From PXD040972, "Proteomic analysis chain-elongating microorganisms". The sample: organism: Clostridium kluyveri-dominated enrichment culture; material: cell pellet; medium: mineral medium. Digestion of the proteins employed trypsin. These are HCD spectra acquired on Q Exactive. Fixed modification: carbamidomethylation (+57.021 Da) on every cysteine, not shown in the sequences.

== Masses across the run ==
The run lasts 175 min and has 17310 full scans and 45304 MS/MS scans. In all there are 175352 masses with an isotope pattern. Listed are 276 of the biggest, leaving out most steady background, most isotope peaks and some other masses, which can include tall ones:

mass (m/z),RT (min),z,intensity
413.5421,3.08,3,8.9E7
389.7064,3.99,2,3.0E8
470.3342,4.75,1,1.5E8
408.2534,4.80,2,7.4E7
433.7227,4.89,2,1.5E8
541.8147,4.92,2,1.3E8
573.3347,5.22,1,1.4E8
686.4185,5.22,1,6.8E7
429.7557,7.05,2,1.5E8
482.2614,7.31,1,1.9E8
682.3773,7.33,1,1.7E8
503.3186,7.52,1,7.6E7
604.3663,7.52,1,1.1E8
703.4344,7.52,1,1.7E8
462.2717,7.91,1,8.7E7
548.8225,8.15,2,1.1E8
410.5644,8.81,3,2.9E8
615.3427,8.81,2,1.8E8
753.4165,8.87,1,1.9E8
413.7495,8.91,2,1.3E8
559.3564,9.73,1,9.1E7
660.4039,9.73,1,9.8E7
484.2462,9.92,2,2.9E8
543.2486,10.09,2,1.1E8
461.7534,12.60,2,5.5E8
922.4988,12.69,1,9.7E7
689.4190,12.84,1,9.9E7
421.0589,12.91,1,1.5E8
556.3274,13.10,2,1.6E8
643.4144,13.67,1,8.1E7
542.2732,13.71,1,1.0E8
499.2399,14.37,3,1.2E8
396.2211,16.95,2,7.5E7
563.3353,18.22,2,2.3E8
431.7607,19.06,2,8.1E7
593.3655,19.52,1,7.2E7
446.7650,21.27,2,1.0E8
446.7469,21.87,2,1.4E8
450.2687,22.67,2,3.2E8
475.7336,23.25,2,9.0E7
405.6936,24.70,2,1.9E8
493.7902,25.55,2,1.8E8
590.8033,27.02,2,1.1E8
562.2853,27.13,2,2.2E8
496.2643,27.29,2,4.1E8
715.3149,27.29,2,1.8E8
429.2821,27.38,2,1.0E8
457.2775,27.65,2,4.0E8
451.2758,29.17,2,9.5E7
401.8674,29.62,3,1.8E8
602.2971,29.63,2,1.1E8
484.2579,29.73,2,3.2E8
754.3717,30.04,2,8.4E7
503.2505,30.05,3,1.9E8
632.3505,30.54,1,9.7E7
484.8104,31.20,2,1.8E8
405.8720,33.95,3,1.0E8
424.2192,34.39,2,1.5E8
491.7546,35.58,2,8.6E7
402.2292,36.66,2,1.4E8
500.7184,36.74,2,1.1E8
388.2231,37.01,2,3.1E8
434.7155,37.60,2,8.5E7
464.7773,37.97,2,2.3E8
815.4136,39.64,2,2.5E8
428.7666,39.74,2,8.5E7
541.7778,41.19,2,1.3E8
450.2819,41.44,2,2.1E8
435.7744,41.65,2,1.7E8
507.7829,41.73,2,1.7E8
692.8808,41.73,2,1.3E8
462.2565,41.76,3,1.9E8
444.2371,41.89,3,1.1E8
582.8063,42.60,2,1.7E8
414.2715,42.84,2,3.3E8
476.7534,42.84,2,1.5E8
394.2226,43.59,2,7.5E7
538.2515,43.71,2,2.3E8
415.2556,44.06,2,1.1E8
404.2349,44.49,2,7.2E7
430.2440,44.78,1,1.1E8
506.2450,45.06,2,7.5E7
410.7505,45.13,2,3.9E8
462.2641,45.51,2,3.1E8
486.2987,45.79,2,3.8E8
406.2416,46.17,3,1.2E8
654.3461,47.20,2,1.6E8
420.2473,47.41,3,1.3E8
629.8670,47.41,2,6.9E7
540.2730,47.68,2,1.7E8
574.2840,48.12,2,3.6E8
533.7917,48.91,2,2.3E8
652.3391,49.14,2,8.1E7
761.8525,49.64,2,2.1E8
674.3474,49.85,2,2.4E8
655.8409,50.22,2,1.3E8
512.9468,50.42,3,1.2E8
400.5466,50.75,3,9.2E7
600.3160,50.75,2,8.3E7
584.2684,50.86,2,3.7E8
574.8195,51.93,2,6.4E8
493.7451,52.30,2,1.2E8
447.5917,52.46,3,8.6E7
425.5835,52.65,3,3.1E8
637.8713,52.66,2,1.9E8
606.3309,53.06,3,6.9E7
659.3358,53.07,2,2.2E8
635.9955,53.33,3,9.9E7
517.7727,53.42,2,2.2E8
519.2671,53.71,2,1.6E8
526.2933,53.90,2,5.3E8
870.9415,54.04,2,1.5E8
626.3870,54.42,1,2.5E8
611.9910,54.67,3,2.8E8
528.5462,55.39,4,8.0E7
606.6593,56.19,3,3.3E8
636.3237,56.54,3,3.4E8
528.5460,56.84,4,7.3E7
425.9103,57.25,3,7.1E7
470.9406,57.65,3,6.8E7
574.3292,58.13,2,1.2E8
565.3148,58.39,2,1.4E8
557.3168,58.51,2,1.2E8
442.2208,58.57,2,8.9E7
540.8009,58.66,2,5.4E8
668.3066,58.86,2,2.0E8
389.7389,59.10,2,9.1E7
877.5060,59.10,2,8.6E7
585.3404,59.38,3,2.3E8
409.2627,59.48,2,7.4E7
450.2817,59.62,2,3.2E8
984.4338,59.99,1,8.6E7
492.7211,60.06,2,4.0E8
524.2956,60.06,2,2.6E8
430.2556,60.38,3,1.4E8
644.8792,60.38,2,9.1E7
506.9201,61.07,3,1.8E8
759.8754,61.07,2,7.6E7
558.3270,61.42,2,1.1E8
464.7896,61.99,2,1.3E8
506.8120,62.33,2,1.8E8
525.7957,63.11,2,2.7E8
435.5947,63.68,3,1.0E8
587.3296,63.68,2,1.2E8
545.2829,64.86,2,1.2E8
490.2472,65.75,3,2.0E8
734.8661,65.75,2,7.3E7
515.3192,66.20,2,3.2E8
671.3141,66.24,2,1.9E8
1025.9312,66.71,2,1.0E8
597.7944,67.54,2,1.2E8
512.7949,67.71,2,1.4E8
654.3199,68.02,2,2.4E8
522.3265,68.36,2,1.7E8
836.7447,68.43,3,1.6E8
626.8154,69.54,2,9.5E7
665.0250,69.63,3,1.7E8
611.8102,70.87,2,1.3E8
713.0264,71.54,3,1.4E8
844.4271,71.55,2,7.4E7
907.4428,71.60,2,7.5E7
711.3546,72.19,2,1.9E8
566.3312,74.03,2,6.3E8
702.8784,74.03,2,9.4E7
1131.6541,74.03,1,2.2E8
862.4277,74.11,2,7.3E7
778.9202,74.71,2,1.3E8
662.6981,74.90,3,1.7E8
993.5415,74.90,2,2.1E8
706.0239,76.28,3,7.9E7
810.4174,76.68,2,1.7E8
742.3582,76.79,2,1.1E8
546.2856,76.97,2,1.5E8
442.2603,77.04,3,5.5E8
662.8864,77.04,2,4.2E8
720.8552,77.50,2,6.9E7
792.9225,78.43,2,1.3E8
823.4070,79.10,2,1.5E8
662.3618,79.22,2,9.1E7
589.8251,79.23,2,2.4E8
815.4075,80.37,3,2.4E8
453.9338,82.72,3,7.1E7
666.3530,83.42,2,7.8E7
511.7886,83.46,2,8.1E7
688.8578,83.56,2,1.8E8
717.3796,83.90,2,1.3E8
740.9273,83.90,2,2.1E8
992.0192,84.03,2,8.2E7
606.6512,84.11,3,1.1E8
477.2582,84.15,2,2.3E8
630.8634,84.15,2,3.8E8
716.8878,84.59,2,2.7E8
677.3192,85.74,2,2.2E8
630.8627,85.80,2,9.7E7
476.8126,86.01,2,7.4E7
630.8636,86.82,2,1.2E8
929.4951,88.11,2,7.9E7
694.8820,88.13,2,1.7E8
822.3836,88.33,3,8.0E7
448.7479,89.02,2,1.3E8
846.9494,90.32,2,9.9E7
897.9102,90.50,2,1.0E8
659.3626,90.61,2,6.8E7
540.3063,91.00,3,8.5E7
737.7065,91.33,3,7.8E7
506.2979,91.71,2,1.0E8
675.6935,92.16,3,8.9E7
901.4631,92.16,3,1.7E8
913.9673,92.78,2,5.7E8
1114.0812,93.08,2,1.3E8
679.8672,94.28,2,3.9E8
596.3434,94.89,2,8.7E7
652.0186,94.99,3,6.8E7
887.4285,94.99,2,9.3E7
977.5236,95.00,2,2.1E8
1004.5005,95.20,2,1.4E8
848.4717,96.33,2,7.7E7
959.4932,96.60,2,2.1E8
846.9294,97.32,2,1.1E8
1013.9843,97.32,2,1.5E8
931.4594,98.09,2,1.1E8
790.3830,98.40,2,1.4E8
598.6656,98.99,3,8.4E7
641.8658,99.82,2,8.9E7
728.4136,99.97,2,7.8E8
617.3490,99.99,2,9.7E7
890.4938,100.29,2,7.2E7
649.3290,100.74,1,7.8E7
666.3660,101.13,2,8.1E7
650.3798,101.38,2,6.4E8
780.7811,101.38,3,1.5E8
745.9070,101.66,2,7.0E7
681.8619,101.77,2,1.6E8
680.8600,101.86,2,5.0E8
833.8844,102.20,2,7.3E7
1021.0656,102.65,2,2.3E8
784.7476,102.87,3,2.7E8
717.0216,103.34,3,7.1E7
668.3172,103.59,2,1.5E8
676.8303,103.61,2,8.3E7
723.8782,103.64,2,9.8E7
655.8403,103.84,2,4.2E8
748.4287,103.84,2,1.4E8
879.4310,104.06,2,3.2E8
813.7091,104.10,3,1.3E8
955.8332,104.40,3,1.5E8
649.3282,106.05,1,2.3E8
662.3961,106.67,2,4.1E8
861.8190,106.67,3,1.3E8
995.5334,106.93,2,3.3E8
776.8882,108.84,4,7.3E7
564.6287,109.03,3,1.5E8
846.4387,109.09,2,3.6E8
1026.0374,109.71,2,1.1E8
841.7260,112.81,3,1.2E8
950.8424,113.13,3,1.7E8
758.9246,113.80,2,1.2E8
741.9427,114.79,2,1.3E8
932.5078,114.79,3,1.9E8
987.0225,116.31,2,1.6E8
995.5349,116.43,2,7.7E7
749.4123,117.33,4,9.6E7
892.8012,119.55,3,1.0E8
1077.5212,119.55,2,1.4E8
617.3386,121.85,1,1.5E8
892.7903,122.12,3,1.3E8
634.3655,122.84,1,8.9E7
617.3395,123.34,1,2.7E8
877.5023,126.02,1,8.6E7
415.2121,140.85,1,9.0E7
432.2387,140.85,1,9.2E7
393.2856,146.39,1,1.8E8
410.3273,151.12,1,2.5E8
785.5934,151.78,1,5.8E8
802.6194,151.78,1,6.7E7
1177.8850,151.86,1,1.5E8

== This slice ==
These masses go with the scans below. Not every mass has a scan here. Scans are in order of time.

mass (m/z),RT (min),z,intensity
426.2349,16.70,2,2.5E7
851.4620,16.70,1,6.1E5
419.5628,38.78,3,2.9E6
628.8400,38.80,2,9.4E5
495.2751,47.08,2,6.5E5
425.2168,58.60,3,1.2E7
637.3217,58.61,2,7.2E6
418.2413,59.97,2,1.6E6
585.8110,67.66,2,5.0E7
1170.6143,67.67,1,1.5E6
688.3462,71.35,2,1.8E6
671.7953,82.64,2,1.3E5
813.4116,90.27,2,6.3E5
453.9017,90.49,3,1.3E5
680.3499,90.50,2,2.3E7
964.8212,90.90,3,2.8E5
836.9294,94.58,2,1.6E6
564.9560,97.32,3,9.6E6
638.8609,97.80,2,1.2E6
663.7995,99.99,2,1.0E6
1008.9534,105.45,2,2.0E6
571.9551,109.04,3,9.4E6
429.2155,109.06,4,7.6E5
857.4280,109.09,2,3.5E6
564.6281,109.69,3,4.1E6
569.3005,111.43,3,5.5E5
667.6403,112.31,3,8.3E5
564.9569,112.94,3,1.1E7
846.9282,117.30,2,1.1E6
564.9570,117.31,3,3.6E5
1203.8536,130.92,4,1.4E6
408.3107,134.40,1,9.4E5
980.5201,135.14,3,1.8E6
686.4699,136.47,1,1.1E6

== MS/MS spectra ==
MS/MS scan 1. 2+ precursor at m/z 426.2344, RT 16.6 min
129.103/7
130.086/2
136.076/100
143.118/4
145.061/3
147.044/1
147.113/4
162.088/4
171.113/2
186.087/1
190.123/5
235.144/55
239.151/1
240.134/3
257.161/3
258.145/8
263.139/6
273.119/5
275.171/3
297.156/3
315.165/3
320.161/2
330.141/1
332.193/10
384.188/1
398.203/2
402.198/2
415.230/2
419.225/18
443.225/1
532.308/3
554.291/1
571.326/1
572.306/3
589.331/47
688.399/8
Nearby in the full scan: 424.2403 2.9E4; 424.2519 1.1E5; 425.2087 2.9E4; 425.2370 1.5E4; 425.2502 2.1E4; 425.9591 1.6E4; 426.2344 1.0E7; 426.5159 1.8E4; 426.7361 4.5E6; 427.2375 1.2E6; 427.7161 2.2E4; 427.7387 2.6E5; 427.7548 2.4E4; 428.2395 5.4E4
Matches:
1) YVGISGQK (prob. 99%)
What each peak is:
147.11 → y1
275.17 → y2
332.19 → y3
419.23 → y4
532.31 → y5
589.33 → y6
688.40 → y7
263.14 → b2
320.16 → b3
129.10 → y1-H2O
130.09 → y1-NH3
257.16 → y2-H2O
258.15 → y2-NH3
315.17 → y3-NH3
402.20 → y4-NH3
571.33 → y6-H2O
572.31 → y6-NH3
415.23 → b4-H2O
235.14 → a2
143.12 → int(GI-CO)
145.06 → int(SG)
171.11 → int(GI)
186.09 → int(GQ)
273.12 → int(SGQ)
136.08 → imm. Y

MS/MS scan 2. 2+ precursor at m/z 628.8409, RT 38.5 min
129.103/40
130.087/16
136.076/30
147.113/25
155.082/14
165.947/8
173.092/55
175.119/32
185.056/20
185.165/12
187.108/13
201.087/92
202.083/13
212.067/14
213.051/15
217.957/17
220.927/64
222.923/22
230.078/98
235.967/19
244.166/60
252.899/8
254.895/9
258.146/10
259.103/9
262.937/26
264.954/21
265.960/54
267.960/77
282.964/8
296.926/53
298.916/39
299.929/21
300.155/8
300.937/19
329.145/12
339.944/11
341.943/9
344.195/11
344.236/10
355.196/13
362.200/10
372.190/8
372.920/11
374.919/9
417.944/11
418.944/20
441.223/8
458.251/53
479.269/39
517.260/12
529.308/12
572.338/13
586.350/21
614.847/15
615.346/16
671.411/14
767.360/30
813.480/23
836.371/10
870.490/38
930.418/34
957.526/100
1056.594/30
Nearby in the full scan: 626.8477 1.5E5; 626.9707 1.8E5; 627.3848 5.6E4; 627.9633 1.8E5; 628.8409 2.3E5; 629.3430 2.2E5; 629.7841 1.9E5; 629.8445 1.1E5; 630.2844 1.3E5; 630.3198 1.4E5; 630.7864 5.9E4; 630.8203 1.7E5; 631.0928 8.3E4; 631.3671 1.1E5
Matches:
1) AEVSGGGIKPWR (prob. 99%)
What each peak is:
175.12 → y1
458.25 → y3
586.35 → y4
813.48 → y7
870.49 → y8
957.53 → y9
479.27 → y9 2+
1056.59 → y10
201.09 → b2
300.16 → b3
441.22 → y3-NH3
173.09 → a2
202.08 → int(SGG)
259.10 → int(SGGG)

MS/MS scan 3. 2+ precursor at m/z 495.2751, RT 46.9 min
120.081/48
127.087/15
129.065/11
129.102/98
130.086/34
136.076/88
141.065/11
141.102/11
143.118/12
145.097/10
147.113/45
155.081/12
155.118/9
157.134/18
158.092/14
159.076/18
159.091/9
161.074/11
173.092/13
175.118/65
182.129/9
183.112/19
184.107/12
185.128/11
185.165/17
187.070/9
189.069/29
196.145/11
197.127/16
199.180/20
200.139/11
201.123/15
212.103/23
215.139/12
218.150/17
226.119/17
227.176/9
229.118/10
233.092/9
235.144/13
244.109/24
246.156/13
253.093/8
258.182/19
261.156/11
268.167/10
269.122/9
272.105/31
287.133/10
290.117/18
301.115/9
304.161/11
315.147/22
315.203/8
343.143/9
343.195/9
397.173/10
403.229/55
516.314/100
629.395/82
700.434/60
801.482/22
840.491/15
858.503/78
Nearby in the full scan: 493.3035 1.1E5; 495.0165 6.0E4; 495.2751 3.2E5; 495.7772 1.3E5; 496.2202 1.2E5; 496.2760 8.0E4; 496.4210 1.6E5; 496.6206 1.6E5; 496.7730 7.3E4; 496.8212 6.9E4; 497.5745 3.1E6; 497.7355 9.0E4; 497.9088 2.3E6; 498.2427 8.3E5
Matches:
1) MGTALIVER (prob. 99%)
What each peak is:
175.12 → y1
304.16 → y2
403.23 → y3
516.31 → y4
629.40 → y5
315.20 → y5 2+
700.43 → y6
801.48 → y7
858.50 → y8
189.07 → b2
290.12 → b3
158.09 → y1-NH3
287.13 → y2-NH3
840.49 → y8-H2O
272.11 → b3-H2O
343.14 → b4-H2O
161.07 → a2
141.07 → int(GT-H2O)
145.10 → int(TA-CO)
155.08 → int(TA-H2O)
157.13 → int(AL-CO)
159.08 → int(GT)
173.09 → int(TA)
185.13 → int(AL)
199.18 → int(LI-CO)
201.12 → int(VE-CO)
227.18 → int(LI)
229.12 → int(VE)
343.20 → int(GTAL)

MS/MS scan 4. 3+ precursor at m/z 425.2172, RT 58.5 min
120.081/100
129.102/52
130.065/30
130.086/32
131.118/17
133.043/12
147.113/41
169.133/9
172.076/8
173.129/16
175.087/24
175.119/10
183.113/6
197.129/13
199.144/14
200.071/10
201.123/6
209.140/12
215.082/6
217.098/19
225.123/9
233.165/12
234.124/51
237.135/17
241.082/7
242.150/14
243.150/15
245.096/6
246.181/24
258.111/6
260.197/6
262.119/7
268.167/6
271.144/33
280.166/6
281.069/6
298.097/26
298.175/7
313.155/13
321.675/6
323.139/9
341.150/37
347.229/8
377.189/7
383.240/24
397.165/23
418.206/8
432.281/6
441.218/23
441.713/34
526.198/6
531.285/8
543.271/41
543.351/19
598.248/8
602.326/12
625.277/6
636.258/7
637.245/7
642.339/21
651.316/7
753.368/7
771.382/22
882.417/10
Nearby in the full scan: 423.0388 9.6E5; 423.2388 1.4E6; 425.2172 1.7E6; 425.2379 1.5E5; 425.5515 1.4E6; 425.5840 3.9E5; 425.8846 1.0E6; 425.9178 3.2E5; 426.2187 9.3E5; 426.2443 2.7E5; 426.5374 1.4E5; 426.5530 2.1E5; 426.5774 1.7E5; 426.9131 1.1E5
Matches:
1) NFLQEVCHVK (prob. 99%)
What each peak is:
147.11 → y1
246.18 → y2
383.24 → y3
543.27 → y4
642.34 → y5
321.68 → y5 2+
771.38 → y6
262.12 → b2
129.10 → y1-H2O
130.09 → y1-NH3
753.37 → y6-H2O
377.19 → y6-H2O 2+
882.42 → y7-NH3
441.22 → y7-H2O 2+
441.71 → y7-NH3 2+
234.12 → a2
209.14 → int(HV-CO)
237.14 → int(HV)
242.15 → int(LQ)
258.11 → int(QE)
298.10 → int(CH)
397.17 → int(VCH)
120.08 → imm. F
133.04 → imm. C(cam)

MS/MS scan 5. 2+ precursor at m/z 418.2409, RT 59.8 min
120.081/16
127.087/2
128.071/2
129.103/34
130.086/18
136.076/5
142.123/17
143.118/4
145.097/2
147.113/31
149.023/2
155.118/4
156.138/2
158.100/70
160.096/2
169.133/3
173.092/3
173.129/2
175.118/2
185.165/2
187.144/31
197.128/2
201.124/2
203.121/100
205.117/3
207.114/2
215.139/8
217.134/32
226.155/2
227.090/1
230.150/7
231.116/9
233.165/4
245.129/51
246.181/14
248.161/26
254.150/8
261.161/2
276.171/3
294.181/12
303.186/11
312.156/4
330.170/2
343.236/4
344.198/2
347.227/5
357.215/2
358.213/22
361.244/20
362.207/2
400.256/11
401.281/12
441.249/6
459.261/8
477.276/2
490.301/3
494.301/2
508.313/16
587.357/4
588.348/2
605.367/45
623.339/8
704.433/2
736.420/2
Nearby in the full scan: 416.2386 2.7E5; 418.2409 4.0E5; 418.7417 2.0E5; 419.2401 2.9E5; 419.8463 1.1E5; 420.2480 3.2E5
Matches:
1) MVPFLTK (prob. 99%)
What each peak is:
147.11 → y1
248.16 → y2
361.24 → y3
508.31 → y4
605.37 → y5
303.19 → y5 2+
704.43 → y6
231.12 → b2
129.10 → y1-H2O
130.09 → y1-NH3
230.15 → y2-H2O
343.24 → y3-H2O
490.30 → y4-H2O
587.36 → y5-H2O
294.18 → y5-H2O 2+
203.12 → a2
169.13 → int(VP-CO)
187.14 → int(LT-CO)
197.13 → int(VP)
215.14 → int(LT)
217.13 → int(PF-CO)
233.17 → int(FL-CO)
245.13 → int(PF)
261.16 → int(FL)
344.20 → int(VPF)
358.21 → int(PFL)
362.21 → int(FLT)
459.26 → int(PFLT)
120.08 → imm. F

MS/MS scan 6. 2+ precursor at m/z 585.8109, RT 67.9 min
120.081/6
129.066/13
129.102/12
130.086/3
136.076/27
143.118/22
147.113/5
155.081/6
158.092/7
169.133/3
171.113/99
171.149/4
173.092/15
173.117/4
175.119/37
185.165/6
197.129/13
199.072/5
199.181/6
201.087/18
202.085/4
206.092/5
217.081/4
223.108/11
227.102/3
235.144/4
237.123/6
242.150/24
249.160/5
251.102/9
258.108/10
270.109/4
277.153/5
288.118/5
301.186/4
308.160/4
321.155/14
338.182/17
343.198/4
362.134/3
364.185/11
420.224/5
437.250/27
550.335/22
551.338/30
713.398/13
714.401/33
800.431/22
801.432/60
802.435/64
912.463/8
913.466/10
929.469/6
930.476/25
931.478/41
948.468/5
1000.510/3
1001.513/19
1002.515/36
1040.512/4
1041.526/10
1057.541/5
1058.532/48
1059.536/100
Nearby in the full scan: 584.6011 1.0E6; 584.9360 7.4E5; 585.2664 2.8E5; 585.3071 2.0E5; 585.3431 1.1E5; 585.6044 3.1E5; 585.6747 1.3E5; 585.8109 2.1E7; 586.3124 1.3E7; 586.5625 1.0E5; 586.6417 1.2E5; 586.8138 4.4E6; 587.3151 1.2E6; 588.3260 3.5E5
Matches:
1) LGAESYIVYR (prob. 99%)
What each peak is:
175.12 → y1
338.18 → y2
437.25 → y3
550.34 → y4
713.40 → y5
800.43 → y6
929.47 → y7
1000.51 → y8
1057.54 → y9
171.11 → b2
242.15 → b3
158.09 → y1-NH3
321.16 → y2-NH3
420.22 → y3-NH3
1040.51 → y9-NH3
143.12 → a2
258.11 → int(GAE)
270.11 → int(AES-H2O)
288.12 → int(AES)
364.19 → int(SYI)
136.08 → imm. Y

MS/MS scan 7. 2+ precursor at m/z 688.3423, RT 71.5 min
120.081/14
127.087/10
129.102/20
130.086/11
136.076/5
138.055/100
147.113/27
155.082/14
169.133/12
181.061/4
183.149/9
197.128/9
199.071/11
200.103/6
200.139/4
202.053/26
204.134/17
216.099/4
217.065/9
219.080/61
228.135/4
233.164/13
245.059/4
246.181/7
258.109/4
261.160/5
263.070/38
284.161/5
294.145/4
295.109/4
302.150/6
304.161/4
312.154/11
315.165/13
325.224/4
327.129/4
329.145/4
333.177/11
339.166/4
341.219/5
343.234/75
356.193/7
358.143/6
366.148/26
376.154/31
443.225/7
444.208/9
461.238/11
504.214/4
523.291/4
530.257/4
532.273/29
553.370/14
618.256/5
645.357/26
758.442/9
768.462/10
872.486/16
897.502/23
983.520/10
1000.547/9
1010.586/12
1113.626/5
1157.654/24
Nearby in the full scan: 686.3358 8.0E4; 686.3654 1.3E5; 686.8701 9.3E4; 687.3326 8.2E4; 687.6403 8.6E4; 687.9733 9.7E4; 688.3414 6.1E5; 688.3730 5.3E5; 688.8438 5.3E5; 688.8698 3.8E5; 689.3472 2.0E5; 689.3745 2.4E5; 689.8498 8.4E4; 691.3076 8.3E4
Matches:
1) M(+15.99)DLQNILAQEGK (prob. 90%)
What each peak is:
147.11 → y1
204.13 → y2
333.18 → y3
461.24 → y4
532.27 → y5
645.36 → y6
758.44 → y7
872.49 → y8
1000.55 → y9
1113.63 → y10
263.07 → b2
376.15 → b3
504.21 → b4
618.26 → b5
129.10 → y1-H2O
130.09 → y1-NH3
315.17 → y3-H2O
443.23 → y4-H2O
444.21 → y4-NH3
983.52 → y9-NH3
199.07 → b2-CH4SO
245.06 → b2-H2O
312.15 → b3-CH4SO
358.14 → b3-H2O
329.15 → int(AQE)
341.22 → int(NIL)
356.19 → int(LQN)

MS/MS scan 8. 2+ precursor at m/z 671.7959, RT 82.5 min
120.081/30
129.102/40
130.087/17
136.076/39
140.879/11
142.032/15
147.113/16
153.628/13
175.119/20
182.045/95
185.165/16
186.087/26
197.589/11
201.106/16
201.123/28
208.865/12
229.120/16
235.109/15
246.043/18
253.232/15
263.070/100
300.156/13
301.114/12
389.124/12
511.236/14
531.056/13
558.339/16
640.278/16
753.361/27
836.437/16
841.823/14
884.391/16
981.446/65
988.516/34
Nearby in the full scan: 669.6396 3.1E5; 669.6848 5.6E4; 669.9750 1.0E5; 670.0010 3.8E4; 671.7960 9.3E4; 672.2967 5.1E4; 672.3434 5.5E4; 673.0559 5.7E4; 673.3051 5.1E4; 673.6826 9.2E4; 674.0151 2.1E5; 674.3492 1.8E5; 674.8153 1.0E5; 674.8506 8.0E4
Matches:
1) DM(+15.99)VPMLEGCFK (prob. 99%)
What each peak is:
147.11 → y1
511.24 → y4
640.28 → y5
753.36 → y6
884.39 → y7
981.45 → y8
263.07 → b2
129.10 → y1-H2O
130.09 → y1-NH3
300.16 → int(LEG)
120.08 → imm. F

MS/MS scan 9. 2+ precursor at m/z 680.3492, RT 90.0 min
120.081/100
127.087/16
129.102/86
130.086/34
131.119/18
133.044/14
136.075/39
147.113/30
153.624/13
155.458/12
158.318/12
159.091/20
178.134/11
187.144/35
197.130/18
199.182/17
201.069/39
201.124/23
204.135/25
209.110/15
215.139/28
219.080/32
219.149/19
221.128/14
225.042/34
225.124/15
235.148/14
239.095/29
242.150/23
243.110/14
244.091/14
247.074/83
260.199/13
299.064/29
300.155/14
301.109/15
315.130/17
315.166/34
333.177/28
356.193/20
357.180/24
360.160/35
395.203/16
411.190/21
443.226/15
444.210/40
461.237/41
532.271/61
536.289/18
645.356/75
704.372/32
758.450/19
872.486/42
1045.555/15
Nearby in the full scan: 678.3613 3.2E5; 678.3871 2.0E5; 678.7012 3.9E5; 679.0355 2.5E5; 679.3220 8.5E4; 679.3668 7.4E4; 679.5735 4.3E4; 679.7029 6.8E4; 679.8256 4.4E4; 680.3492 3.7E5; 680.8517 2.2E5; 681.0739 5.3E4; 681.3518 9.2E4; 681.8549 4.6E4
Relative to scan 7, this peptide measures about 15.99 Da lighter. Recurring here: that scan's y1, y2, y3, y4, y5, y6, y7 and y8. Shifted by that mass: scan 7's b3 to 360.16.
Matches:
1) MDLQNILAQEGK (prob. 99%)
What each peak is:
147.11 → y1
204.14 → y2
333.18 → y3
461.24 → y4
532.27 → y5
645.36 → y6
758.45 → y7
872.49 → y8
247.07 → b2
360.16 → b3
129.10 → y1-H2O
130.09 → y1-NH3
315.17 → y3-H2O
443.23 → y4-H2O
444.21 → y4-NH3
219.08 → a2
315.13 → int(QEG)
356.19 → int(LQN)
357.18 → int(DLQ)

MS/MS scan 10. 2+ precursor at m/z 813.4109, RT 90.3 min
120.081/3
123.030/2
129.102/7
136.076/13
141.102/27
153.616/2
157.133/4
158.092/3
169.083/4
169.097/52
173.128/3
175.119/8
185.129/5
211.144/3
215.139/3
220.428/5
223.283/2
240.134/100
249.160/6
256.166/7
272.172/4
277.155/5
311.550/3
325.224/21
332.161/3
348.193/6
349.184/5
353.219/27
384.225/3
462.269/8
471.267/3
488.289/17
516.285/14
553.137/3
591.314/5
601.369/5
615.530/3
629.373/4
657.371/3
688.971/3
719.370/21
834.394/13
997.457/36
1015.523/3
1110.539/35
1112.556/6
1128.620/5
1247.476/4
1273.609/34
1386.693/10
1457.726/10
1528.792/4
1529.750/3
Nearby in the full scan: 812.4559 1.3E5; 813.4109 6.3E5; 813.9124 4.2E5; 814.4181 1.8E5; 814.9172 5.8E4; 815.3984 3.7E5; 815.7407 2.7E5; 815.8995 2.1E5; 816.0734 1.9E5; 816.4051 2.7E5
Matches:
1) PAALYLYDQELSSR (prob. 99%)
What each peak is:
175.12 → y1
349.18 → y3
462.27 → y4
591.31 → y5
719.37 → y6
834.39 → y7
997.46 → y8
1110.54 → y9
1273.61 → y10
1386.69 → y11
1457.73 → y12
169.10 → b2
240.13 → b3
353.22 → b4
516.29 → b5
629.37 → b6
158.09 → y1-NH3
332.16 → y3-NH3
141.10 → a2
325.22 → a4
488.29 → a5
601.37 → a6
157.13 → int(AL-CO)
185.13 → int(AL)
249.16 → int(LY-CO)
256.17 → int(AAL)
277.16 → int(LY)
348.19 → int(ALY)
136.08 → imm. Y

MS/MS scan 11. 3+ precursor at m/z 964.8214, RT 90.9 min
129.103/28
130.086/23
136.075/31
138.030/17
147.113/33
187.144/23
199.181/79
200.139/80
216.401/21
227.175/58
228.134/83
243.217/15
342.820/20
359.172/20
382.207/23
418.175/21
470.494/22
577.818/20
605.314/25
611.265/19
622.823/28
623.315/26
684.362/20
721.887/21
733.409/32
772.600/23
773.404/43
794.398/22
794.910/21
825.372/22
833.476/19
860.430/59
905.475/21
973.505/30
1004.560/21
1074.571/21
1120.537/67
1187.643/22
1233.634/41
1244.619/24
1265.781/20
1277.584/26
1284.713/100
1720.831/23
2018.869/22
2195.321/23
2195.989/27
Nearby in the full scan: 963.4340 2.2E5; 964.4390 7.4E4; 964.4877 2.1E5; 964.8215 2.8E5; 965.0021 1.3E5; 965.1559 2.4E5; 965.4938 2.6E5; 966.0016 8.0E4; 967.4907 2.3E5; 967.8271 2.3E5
Matches:
1) LILQDHLNHCITEAINTGDKSELEK selected as M+1 (prob. 90%)
What each peak is:
147.11 → y1
605.31 → y5
733.41 → y6
1120.54 → y10
1233.63 → y11
227.18 → b2
833.48 → b7
1244.62 → b10
622.82 → b10 2+
794.40 → b13 2+
129.10 → y1-H2O
130.09 → y1-NH3
199.18 → a2

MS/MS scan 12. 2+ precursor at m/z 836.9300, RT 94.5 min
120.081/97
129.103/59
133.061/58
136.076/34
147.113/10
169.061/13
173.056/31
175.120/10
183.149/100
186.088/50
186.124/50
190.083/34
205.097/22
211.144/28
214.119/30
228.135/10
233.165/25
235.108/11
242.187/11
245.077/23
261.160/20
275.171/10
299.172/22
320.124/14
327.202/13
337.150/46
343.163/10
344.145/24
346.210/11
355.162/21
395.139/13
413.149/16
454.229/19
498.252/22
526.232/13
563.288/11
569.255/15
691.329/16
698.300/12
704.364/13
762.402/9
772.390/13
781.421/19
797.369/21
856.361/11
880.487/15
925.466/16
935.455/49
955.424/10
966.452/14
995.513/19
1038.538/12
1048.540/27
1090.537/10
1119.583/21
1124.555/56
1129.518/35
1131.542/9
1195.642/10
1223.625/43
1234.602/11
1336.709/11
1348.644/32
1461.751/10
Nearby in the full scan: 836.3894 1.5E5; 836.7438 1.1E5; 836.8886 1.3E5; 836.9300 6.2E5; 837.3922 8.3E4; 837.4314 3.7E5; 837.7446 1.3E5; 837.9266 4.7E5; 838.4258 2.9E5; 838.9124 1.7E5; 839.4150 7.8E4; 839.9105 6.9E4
Matches:
1) ANVKPEQIDEVIFGN (prob. 99%)
What each peak is:
133.06 → y1
190.08 → y2
337.15 → y3
186.09 → b2
880.49 → b8
995.51 → b9
1124.56 → b10
1223.63 → b11
1336.71 → b12
173.06 → y2-NH3
320.12 → y3-NH3
169.06 → b2-NH3
344.15 → int(DEV)
355.16 → int(PEQ)
120.08 → imm. F

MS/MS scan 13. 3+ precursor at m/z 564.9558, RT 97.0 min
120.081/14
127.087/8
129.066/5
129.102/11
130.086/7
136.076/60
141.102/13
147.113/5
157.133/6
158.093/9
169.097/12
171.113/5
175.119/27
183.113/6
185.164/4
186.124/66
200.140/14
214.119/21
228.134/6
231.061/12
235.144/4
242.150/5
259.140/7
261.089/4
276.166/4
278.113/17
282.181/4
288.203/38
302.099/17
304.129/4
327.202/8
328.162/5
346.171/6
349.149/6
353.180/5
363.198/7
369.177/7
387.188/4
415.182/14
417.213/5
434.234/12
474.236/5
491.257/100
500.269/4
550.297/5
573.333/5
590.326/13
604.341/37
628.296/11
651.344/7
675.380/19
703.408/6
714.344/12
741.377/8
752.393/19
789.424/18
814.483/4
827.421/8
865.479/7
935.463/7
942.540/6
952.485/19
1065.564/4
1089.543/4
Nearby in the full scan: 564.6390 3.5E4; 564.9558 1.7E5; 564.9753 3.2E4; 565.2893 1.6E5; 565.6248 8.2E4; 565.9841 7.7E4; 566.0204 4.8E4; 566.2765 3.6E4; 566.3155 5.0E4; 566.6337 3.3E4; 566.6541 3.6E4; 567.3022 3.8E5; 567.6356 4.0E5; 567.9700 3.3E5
Matches:
1) NVIN(+0.98)DAIYNALGASTR (prob. 95%)
What each peak is:
175.12 → y1
276.17 → y2
363.20 → y3
434.23 → y4
491.26 → y5
604.34 → y6
675.38 → y7
789.42 → y8
952.49 → y9
1065.56 → y10
214.12 → b2
327.20 → b3
628.30 → b6
741.38 → b7
158.09 → y1-NH3
259.14 → y2-NH3
346.17 → y3-NH3
417.21 → y4-NH3
474.24 → y5-NH3
935.46 → y9-NH3
186.12 → a2
129.07 → int(GA)
171.11 → int(LG)
231.06 → int(N(+0.98)D)
242.15 → int(ALG)
278.11 → int(YN)
302.10 → int(N(+0.98)DA)
349.15 → int(YNA)
415.18 → int(IN(+0.98)DA)
136.08 → imm. Y

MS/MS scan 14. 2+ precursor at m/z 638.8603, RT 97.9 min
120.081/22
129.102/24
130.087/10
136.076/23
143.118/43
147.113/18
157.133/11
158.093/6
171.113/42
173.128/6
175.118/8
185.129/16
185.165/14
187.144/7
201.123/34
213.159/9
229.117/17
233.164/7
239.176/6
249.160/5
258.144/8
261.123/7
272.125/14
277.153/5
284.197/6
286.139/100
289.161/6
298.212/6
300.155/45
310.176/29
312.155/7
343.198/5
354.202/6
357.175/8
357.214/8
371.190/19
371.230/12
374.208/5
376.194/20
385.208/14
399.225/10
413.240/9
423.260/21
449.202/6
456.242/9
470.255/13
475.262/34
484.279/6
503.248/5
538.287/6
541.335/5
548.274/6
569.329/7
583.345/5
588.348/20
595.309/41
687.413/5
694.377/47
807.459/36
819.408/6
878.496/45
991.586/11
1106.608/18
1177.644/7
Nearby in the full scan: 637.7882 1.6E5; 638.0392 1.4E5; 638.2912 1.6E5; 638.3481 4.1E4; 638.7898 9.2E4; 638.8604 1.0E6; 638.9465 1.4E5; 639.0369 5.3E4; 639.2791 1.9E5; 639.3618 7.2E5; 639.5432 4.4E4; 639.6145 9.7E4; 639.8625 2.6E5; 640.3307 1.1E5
Matches:
1) VADLAIVGDLYK (prob. 99%)
What each peak is:
147.11 → y1
310.18 → y2
423.26 → y3
538.29 → y4
595.31 → y5
694.38 → y6
807.46 → y7
878.50 → y8
991.59 → y9
1106.61 → y10
1177.64 → y11
171.11 → b2
286.14 → b3
399.23 → b4
583.35 → b6
129.10 → y1-H2O
130.09 → y1-NH3
143.12 → a2
258.14 → a3
371.23 → a4
157.13 → int(LA-CO)
185.13 → int(LA)
185.17 → int(IV-CO)
201.12 → int(DL-CO)
213.16 → int(IV)
229.12 → int(DL)
249.16 → int(LY-CO)
272.13 → int(VGD)
277.15 → int(LY)
284.20 → int(AIV)
298.21 → int(LAI)
300.16 → int(ADL)
371.19 → int(ADLA)
385.21 → int(IVGD)
413.24 → int(DLAI)
449.20 → int(GDLY)
136.08 → imm. Y

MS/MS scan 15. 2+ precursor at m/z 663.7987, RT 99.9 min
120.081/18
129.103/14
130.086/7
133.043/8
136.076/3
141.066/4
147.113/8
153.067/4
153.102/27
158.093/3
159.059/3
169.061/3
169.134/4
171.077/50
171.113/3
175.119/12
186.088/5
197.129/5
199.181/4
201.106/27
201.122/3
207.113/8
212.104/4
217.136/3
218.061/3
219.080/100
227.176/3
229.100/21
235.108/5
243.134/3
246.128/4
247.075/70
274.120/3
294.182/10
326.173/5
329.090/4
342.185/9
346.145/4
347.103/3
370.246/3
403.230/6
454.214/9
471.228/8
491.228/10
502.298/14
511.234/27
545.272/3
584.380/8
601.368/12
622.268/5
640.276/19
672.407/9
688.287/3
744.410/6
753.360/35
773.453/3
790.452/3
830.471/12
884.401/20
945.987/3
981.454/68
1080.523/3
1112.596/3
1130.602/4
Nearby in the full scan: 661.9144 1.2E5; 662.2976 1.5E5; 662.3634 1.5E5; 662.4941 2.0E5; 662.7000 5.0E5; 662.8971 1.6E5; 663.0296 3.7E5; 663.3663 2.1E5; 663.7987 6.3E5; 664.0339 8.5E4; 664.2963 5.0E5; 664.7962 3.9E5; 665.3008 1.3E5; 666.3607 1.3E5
Against scan 8, this peptide measures about 15.99 Da lighter. Recurring here: that scan's y1, y4, y5, y6, y7 and y8. Shifted by that mass: that scan's b2 to 247.08.
Matches:
1) DMVPMLEGCFK (prob. 99%)
What each peak is:
147.11 → y1
294.18 → y2
454.21 → y3
511.23 → y4
640.28 → y5
753.36 → y6
884.40 → y7
981.45 → y8
491.23 → y8 2+
1080.52 → y9
247.08 → b2
346.15 → b3
129.10 → y1-H2O
130.09 → y1-NH3
622.27 → y5-H2O
219.08 → a2
169.13 → int(VP-CO)
197.13 → int(VP)
201.11 → int(PM-CO)
218.06 → int(GC)
229.10 → int(PM)
243.13 → int(LE)
329.09 → int(EGC-H2O)
342.19 → int(PML)
347.10 → int(EGC)
471.23 → int(PMLE)
120.08 → imm. F
133.04 → imm. C(cam)
Probably mixed in: KGLATLCIGGGQGTAVVVER (3+), giving y1 175.12, b4 370.25, y3 403.23, y4 502.30, b6 584.38, y5 601.37, y6 672.41, b7 744.41, y7 773.45, y8 830.47

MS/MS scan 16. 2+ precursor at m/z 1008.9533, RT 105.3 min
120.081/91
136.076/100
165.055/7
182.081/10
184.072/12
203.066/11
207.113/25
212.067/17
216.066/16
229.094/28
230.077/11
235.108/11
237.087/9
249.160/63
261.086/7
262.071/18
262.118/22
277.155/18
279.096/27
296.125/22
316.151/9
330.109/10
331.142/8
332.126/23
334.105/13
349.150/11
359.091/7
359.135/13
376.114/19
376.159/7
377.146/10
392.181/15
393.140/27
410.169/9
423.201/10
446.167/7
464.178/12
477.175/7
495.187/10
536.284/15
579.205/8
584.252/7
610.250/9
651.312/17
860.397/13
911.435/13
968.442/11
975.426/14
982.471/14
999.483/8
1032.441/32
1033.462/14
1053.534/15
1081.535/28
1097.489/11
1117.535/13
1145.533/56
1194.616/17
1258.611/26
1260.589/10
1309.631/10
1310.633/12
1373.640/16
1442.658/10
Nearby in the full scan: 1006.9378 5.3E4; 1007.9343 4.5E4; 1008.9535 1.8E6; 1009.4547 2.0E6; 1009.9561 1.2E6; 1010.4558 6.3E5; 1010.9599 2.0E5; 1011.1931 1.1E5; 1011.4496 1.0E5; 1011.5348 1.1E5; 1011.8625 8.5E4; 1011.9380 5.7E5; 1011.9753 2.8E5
Matches:
1) IYDAM(+15.99)LHDGLIDSFNNY (prob. 99%)
What each peak is:
182.08 → y1
296.13 → y2
410.17 → y3
277.16 → b2
392.18 → b3
610.25 → b5
860.40 → b7
975.43 → b8
1032.44 → b9
1145.53 → b10
1258.61 → b11
1373.64 → b12
279.10 → y2-NH3
393.14 → y3-NH3
968.44 → y8-NH3
1081.54 → b10-CH4SO
1194.62 → b11-CH4SO
1442.66 → b13-H2O
249.16 → a2
1117.54 → a10
203.07 → int(DS)
207.11 → int(SF-CO)
229.09 → int(NN)
235.11 → int(SF)
262.12 → int(FN)
316.15 → int(IDS)
331.14 → int(SFN-H2O)
334.11 → int(DAM(+15.99))
349.15 → int(SFN)
376.16 → int(FNN)
423.20 → int(LHDG)
464.18 → int(DSFN)
120.08 → imm. F
136.08 → imm. Y

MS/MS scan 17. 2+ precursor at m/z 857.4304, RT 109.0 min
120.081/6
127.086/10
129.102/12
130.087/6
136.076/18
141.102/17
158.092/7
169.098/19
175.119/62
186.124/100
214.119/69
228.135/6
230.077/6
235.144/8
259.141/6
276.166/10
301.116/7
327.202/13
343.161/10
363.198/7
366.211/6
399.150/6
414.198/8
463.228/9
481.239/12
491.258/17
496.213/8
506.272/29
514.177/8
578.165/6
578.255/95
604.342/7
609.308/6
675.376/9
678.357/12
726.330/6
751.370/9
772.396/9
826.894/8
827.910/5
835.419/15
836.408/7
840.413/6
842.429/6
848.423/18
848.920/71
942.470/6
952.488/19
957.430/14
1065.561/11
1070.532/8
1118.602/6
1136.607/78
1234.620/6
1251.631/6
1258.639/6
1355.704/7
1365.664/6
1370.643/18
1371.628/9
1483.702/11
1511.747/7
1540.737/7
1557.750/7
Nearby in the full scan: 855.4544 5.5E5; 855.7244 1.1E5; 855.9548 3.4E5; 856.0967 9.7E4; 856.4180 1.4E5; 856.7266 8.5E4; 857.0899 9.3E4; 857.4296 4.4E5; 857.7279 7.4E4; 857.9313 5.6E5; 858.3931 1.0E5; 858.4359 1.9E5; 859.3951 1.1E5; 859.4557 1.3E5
Matches: no peptide assigned

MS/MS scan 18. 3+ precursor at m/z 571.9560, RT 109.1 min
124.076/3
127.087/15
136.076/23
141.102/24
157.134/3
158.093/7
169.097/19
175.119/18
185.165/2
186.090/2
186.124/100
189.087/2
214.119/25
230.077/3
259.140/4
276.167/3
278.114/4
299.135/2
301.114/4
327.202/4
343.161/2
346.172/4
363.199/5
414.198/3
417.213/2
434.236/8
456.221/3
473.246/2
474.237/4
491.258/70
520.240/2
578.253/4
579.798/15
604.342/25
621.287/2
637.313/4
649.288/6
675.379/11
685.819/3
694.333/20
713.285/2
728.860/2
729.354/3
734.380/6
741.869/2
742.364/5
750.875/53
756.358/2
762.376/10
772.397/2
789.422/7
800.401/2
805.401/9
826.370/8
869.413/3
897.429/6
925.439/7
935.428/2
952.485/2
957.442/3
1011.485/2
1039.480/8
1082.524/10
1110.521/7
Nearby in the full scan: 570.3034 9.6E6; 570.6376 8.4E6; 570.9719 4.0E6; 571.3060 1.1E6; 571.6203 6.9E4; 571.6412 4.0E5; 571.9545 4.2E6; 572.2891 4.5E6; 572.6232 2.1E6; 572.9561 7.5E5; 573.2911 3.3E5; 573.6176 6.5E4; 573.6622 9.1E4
Relative to scan 13, this peptide measures about 21.00 Da heavier. Recurring here: that scan's y2, y3, y4, y5, y6, y7, y8 and y9. Shifted by that mass: that scan's b6 to 649.29, b7 to 762.38.
Matches:
1) NVINDAIYNALGASTR + a sodium ion in place of a proton (+21.982 Da) (site open) (prob. 90%)
What each peak is:
175.12 → y1
276.17 → y2
363.20 → y3
434.24 → y4
491.26 → y5
604.34 → y6
675.38 → y7
789.42 → y8
952.49 → y9
637.31 → y12 2+
694.33 → y13 2+
750.88 → y14 2+
214.12 → b2
327.20 → b3
578.25 → b5
649.29 → b6
762.38 → b7
925.44 → b8
1039.48 → b9
1110.52 → b10
158.09 → y1-NH3
259.14 → y2-NH3
346.17 → y3-NH3
417.21 → y4-NH3
473.25 → y5-H2O
772.40 → y8-NH3
685.82 → y13-NH3 2+
741.87 → y14-H2O 2+
742.36 → y14-NH3 2+
186.12 → a2
734.38 → a7
1011.49 → a9
1082.52 → a10
189.09 → int(ST)
278.11 → int(YN)
136.08 → imm. Y

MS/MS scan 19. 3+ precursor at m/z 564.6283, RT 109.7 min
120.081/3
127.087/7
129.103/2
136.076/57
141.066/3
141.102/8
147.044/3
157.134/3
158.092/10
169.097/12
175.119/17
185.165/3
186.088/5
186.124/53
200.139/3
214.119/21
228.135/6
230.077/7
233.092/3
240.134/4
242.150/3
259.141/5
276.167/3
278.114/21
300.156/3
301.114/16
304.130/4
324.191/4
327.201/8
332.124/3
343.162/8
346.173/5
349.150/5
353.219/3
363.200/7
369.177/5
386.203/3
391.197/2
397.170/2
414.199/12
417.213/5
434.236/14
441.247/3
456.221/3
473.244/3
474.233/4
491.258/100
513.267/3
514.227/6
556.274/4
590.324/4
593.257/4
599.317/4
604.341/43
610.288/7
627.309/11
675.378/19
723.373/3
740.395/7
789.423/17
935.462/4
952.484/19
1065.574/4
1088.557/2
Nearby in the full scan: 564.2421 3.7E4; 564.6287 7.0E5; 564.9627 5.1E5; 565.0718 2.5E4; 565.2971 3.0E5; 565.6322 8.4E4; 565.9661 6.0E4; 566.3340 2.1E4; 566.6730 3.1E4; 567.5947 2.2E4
Relative to scan 13, the neutral mass is about 0.98 Da lighter. Shared peaks include that scan's y3, y4, y5, y6, y7, y8, y9 and y10. Moved by the same mass: that scan's b6 to 627.31, b7 to 740.40.
Matches:
1) NVINDAIYNALGASTR (prob. 99%)
What each peak is:
175.12 → y1
276.17 → y2
363.20 → y3
434.24 → y4
491.26 → y5
604.34 → y6
675.38 → y7
789.42 → y8
952.48 → y9
1065.57 → y10
214.12 → b2
327.20 → b3
441.25 → b4
556.27 → b5
627.31 → b6
740.40 → b7
158.09 → y1-NH3
259.14 → y2-NH3
346.17 → y3-NH3
417.21 → y4-NH3
473.24 → y5-H2O
474.23 → y5-NH3
935.46 → y9-NH3
610.29 → b6-NH3
723.37 → b7-NH3
186.12 → a2
599.32 → a6
186.09 → int(NA)
200.14 → int(IN-CO)
228.14 → int(IN)
230.08 → int(ND)
242.15 → int(ALG)
278.11 → int(YN)
300.16 → int(DAI)
301.11 → int(NDA)
343.16 → int(IND)
349.15 → int(YNA)
391.20 → int(IYN)
414.20 → int(INDA)
136.08 → imm. Y

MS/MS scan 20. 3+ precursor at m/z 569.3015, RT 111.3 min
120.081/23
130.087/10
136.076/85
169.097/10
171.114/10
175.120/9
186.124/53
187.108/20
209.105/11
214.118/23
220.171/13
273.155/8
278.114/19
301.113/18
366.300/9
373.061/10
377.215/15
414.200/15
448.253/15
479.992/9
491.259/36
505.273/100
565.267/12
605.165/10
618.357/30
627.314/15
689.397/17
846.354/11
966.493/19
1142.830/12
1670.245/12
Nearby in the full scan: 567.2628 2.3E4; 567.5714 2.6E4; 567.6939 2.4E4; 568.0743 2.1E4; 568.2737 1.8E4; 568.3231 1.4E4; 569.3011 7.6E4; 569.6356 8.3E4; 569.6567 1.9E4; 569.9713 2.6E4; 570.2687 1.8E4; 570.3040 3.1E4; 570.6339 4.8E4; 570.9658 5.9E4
Relative to scan 19, the neutral mass is about 14.02 Da heavier. The peaks in common include that scan's b2 and b6. Moved by the same mass: that scan's y3 to 377.22, y4 to 448.25, y5 to 505.27, y6 to 618.36, y7 to 689.40.
Matches:
1) NVINDAIYNALGASTR(+14.02) (prob. 70%)
What each peak is:
377.22 → y3
448.25 → y4
505.27 → y5
618.36 → y6
689.40 → y7
966.49 → y9
214.12 → b2
627.31 → b6
273.16 → y2-NH3
186.12 → a2
171.11 → int(LG)
278.11 → int(YN)
301.11 → int(NDA)
414.20 → int(INDA)
136.08 → imm. Y

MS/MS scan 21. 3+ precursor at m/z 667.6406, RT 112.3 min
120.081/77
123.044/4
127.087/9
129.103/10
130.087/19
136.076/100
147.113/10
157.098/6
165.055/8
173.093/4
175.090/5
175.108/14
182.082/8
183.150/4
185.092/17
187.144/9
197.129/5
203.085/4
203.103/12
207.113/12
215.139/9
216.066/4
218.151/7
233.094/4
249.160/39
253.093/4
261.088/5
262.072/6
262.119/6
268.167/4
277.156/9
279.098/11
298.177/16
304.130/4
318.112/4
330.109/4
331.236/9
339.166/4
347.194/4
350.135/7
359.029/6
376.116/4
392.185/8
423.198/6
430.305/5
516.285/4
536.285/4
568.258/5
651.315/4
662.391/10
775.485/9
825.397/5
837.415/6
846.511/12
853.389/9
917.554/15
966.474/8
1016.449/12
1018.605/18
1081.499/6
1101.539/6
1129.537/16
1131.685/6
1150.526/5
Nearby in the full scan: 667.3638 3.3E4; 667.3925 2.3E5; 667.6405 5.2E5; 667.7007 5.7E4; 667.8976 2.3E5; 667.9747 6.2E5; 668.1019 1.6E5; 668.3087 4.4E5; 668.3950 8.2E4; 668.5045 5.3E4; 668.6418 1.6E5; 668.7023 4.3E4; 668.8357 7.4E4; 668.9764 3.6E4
Against scan 16, the neutral mass is about 15.99 Da lighter. Recurring here: scan 16's b2, b3 and y1. Shifted by that mass: scan 16's b9 to 1016.45, b10 to 1129.54.
Matches:
1) IYDAMLHDGLIDSFNNY (prob. 75%)
What each peak is:
182.08 → y1
277.16 → b2
392.19 → b3
1016.45 → b9
1129.54 → b10
853.39 → b15 2+
279.10 → y2-NH3
249.16 → a2
1101.54 → a10
175.09 → int(AM-CO)
203.09 → int(AM)
253.09 → int(HD)
262.12 → int(FN)
318.11 → int(DAM)
350.14 → int(YDA)
423.20 → int(LHDG)
120.08 → imm. F
136.08 → imm. Y

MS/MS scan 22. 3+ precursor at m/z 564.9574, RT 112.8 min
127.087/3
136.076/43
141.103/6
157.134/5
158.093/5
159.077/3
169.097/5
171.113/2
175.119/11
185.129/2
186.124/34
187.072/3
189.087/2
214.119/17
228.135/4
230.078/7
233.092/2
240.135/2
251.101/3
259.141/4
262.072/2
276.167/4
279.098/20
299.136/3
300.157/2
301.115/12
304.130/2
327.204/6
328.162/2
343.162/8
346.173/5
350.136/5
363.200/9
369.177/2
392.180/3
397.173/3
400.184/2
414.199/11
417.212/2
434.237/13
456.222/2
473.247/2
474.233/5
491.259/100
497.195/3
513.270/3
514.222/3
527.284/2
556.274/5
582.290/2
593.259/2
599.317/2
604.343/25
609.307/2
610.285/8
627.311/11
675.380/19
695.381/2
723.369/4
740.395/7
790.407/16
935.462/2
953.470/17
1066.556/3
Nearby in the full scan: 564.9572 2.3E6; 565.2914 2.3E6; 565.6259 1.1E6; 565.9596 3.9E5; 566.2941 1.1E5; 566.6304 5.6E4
The same precursor as scan 13, but 16 min later. A modification may sit on another residue here, which would move the fragments between the two sites. Shared peaks include that scan's b3, y1, y2, y3, y4, y5, y6 and y7.
Matches:
1) NVINDAIYN(+0.98)ALGASTR (prob. 99%)
What each peak is:
175.12 → y1
276.17 → y2
363.20 → y3
434.24 → y4
491.26 → y5
604.34 → y6
675.38 → y7
790.41 → y8
953.47 → y9
1066.56 → y10
456.22 → y13 3+
214.12 → b2
327.20 → b3
556.27 → b5
627.31 → b6
740.40 → b7
158.09 → y1-NH3
259.14 → y2-NH3
346.17 → y3-NH3
417.21 → y4-NH3
473.25 → y5-H2O
474.23 → y5-NH3
935.46 → y9-H2O
609.31 → b6-H2O
610.29 → b6-NH3
723.37 → b7-NH3
186.12 → a2
599.32 → a6
157.13 → int(AI-CO)
159.08 → int(AS)
171.11 → int(LG)
185.13 → int(AI)
187.07 → int(DA)
189.09 → int(ST)
228.14 → int(IN)
230.08 → int(ND)
251.10 → int(YN(+0.98)-CO)
279.10 → int(YN(+0.98))
300.16 → int(DAI)
301.12 → int(NDA)
343.16 → int(IND)
350.14 → int(YN(+0.98)A)
392.18 → int(IYN(+0.98))
414.20 → int(INDA)
136.08 → imm. Y

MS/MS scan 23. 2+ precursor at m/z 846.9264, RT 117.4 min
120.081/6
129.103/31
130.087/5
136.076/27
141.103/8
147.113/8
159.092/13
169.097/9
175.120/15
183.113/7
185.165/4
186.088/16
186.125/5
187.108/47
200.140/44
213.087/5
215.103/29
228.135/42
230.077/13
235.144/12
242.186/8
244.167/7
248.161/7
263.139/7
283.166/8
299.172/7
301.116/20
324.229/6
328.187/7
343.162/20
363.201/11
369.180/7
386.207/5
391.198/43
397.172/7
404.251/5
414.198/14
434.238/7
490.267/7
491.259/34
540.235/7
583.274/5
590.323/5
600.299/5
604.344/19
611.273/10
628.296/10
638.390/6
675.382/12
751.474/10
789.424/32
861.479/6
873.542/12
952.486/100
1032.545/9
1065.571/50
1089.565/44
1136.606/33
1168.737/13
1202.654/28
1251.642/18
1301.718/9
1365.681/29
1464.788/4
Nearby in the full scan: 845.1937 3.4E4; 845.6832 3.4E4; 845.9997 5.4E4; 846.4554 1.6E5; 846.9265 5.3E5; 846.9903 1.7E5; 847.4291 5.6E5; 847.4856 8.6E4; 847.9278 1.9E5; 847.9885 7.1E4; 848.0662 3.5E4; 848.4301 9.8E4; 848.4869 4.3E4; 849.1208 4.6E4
The same neutral mass as scan 13, in a different charge state, but 20 min later. A modification may sit on another residue here, which would move the fragments between the two sites. The peaks in common include that scan's y3, y4, y5, y6, y7, y8, y9 and y10.
Matches:
1) N(+0.98)VINDAIYNALGASTR (prob. 95%)
What each peak is:
175.12 → y1
363.20 → y3
434.24 → y4
491.26 → y5
604.34 → y6
675.38 → y7
789.42 → y8
952.49 → y9
1065.57 → y10
1136.61 → y11
1251.64 → y12
1365.68 → y13
215.10 → b2
328.19 → b3
628.30 → b6
386.21 → y8-H2O 2+
540.24 → b5-NH3
611.27 → b6-NH3
187.11 → a2
600.30 → a6
186.09 → int(NA)
200.14 → int(IN-CO)
228.14 → int(IN)
230.08 → int(ND)
299.17 → int(NAL)
301.12 → int(NDA)
343.16 → int(IND)
391.20 → int(IYN)
414.20 → int(INDA)
136.08 → imm. Y

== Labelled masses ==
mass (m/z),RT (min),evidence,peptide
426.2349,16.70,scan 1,YVGISGQK
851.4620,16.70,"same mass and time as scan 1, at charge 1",YVGISGQK
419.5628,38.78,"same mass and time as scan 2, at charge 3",AEVSGGGIKPWR
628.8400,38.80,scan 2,AEVSGGGIKPWR
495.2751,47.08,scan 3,MGTALIVER
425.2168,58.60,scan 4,NFLQEVCHVK
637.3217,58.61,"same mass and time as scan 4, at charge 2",NFLQEVCHVK
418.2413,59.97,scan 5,MVPFLTK
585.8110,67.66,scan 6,LGAESYIVYR
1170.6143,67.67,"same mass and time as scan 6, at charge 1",LGAESYIVYR
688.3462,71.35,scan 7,M(+15.99)DLQNILAQEGK
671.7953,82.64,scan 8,DM(+15.99)VPMLEGCFK
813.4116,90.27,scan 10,PAALYLYDQELSSR
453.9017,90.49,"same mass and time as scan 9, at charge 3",MDLQNILAQEGK
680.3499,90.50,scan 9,MDLQNILAQEGK
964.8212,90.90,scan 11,LILQDHLNHCITEAINTGDKSELEK selected as M+1
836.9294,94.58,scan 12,ANVKPEQIDEVIFGN
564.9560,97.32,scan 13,NVIN(+0.98)DAIYNALGASTR
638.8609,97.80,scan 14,VADLAIVGDLYK
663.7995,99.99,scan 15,DMVPMLEGCFK
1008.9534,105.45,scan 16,IYDAM(+15.99)LHDGLIDSFNNY
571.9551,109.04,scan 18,NVINDAIYNALGASTR with a sodium ion in place of a proton (+21.982 Da) (unlocalised)
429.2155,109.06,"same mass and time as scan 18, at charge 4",NVINDAIYNALGASTR with a sodium ion in place of a proton (+21.982 Da); the site is not settled
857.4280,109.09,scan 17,unknown
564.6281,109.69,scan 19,NVINDAIYNALGASTR
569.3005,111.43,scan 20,NVINDAIYNALGASTR(+14.02) (uncertain)
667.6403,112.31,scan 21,IYDAMLHDGLIDSFNNY (uncertain)
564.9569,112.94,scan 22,NVINDAIYN(+0.98)ALGASTR
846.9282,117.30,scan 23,N(+0.98)VINDAIYNALGASTR
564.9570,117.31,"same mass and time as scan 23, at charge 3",N(+0.98)VINDAIYNALGASTR
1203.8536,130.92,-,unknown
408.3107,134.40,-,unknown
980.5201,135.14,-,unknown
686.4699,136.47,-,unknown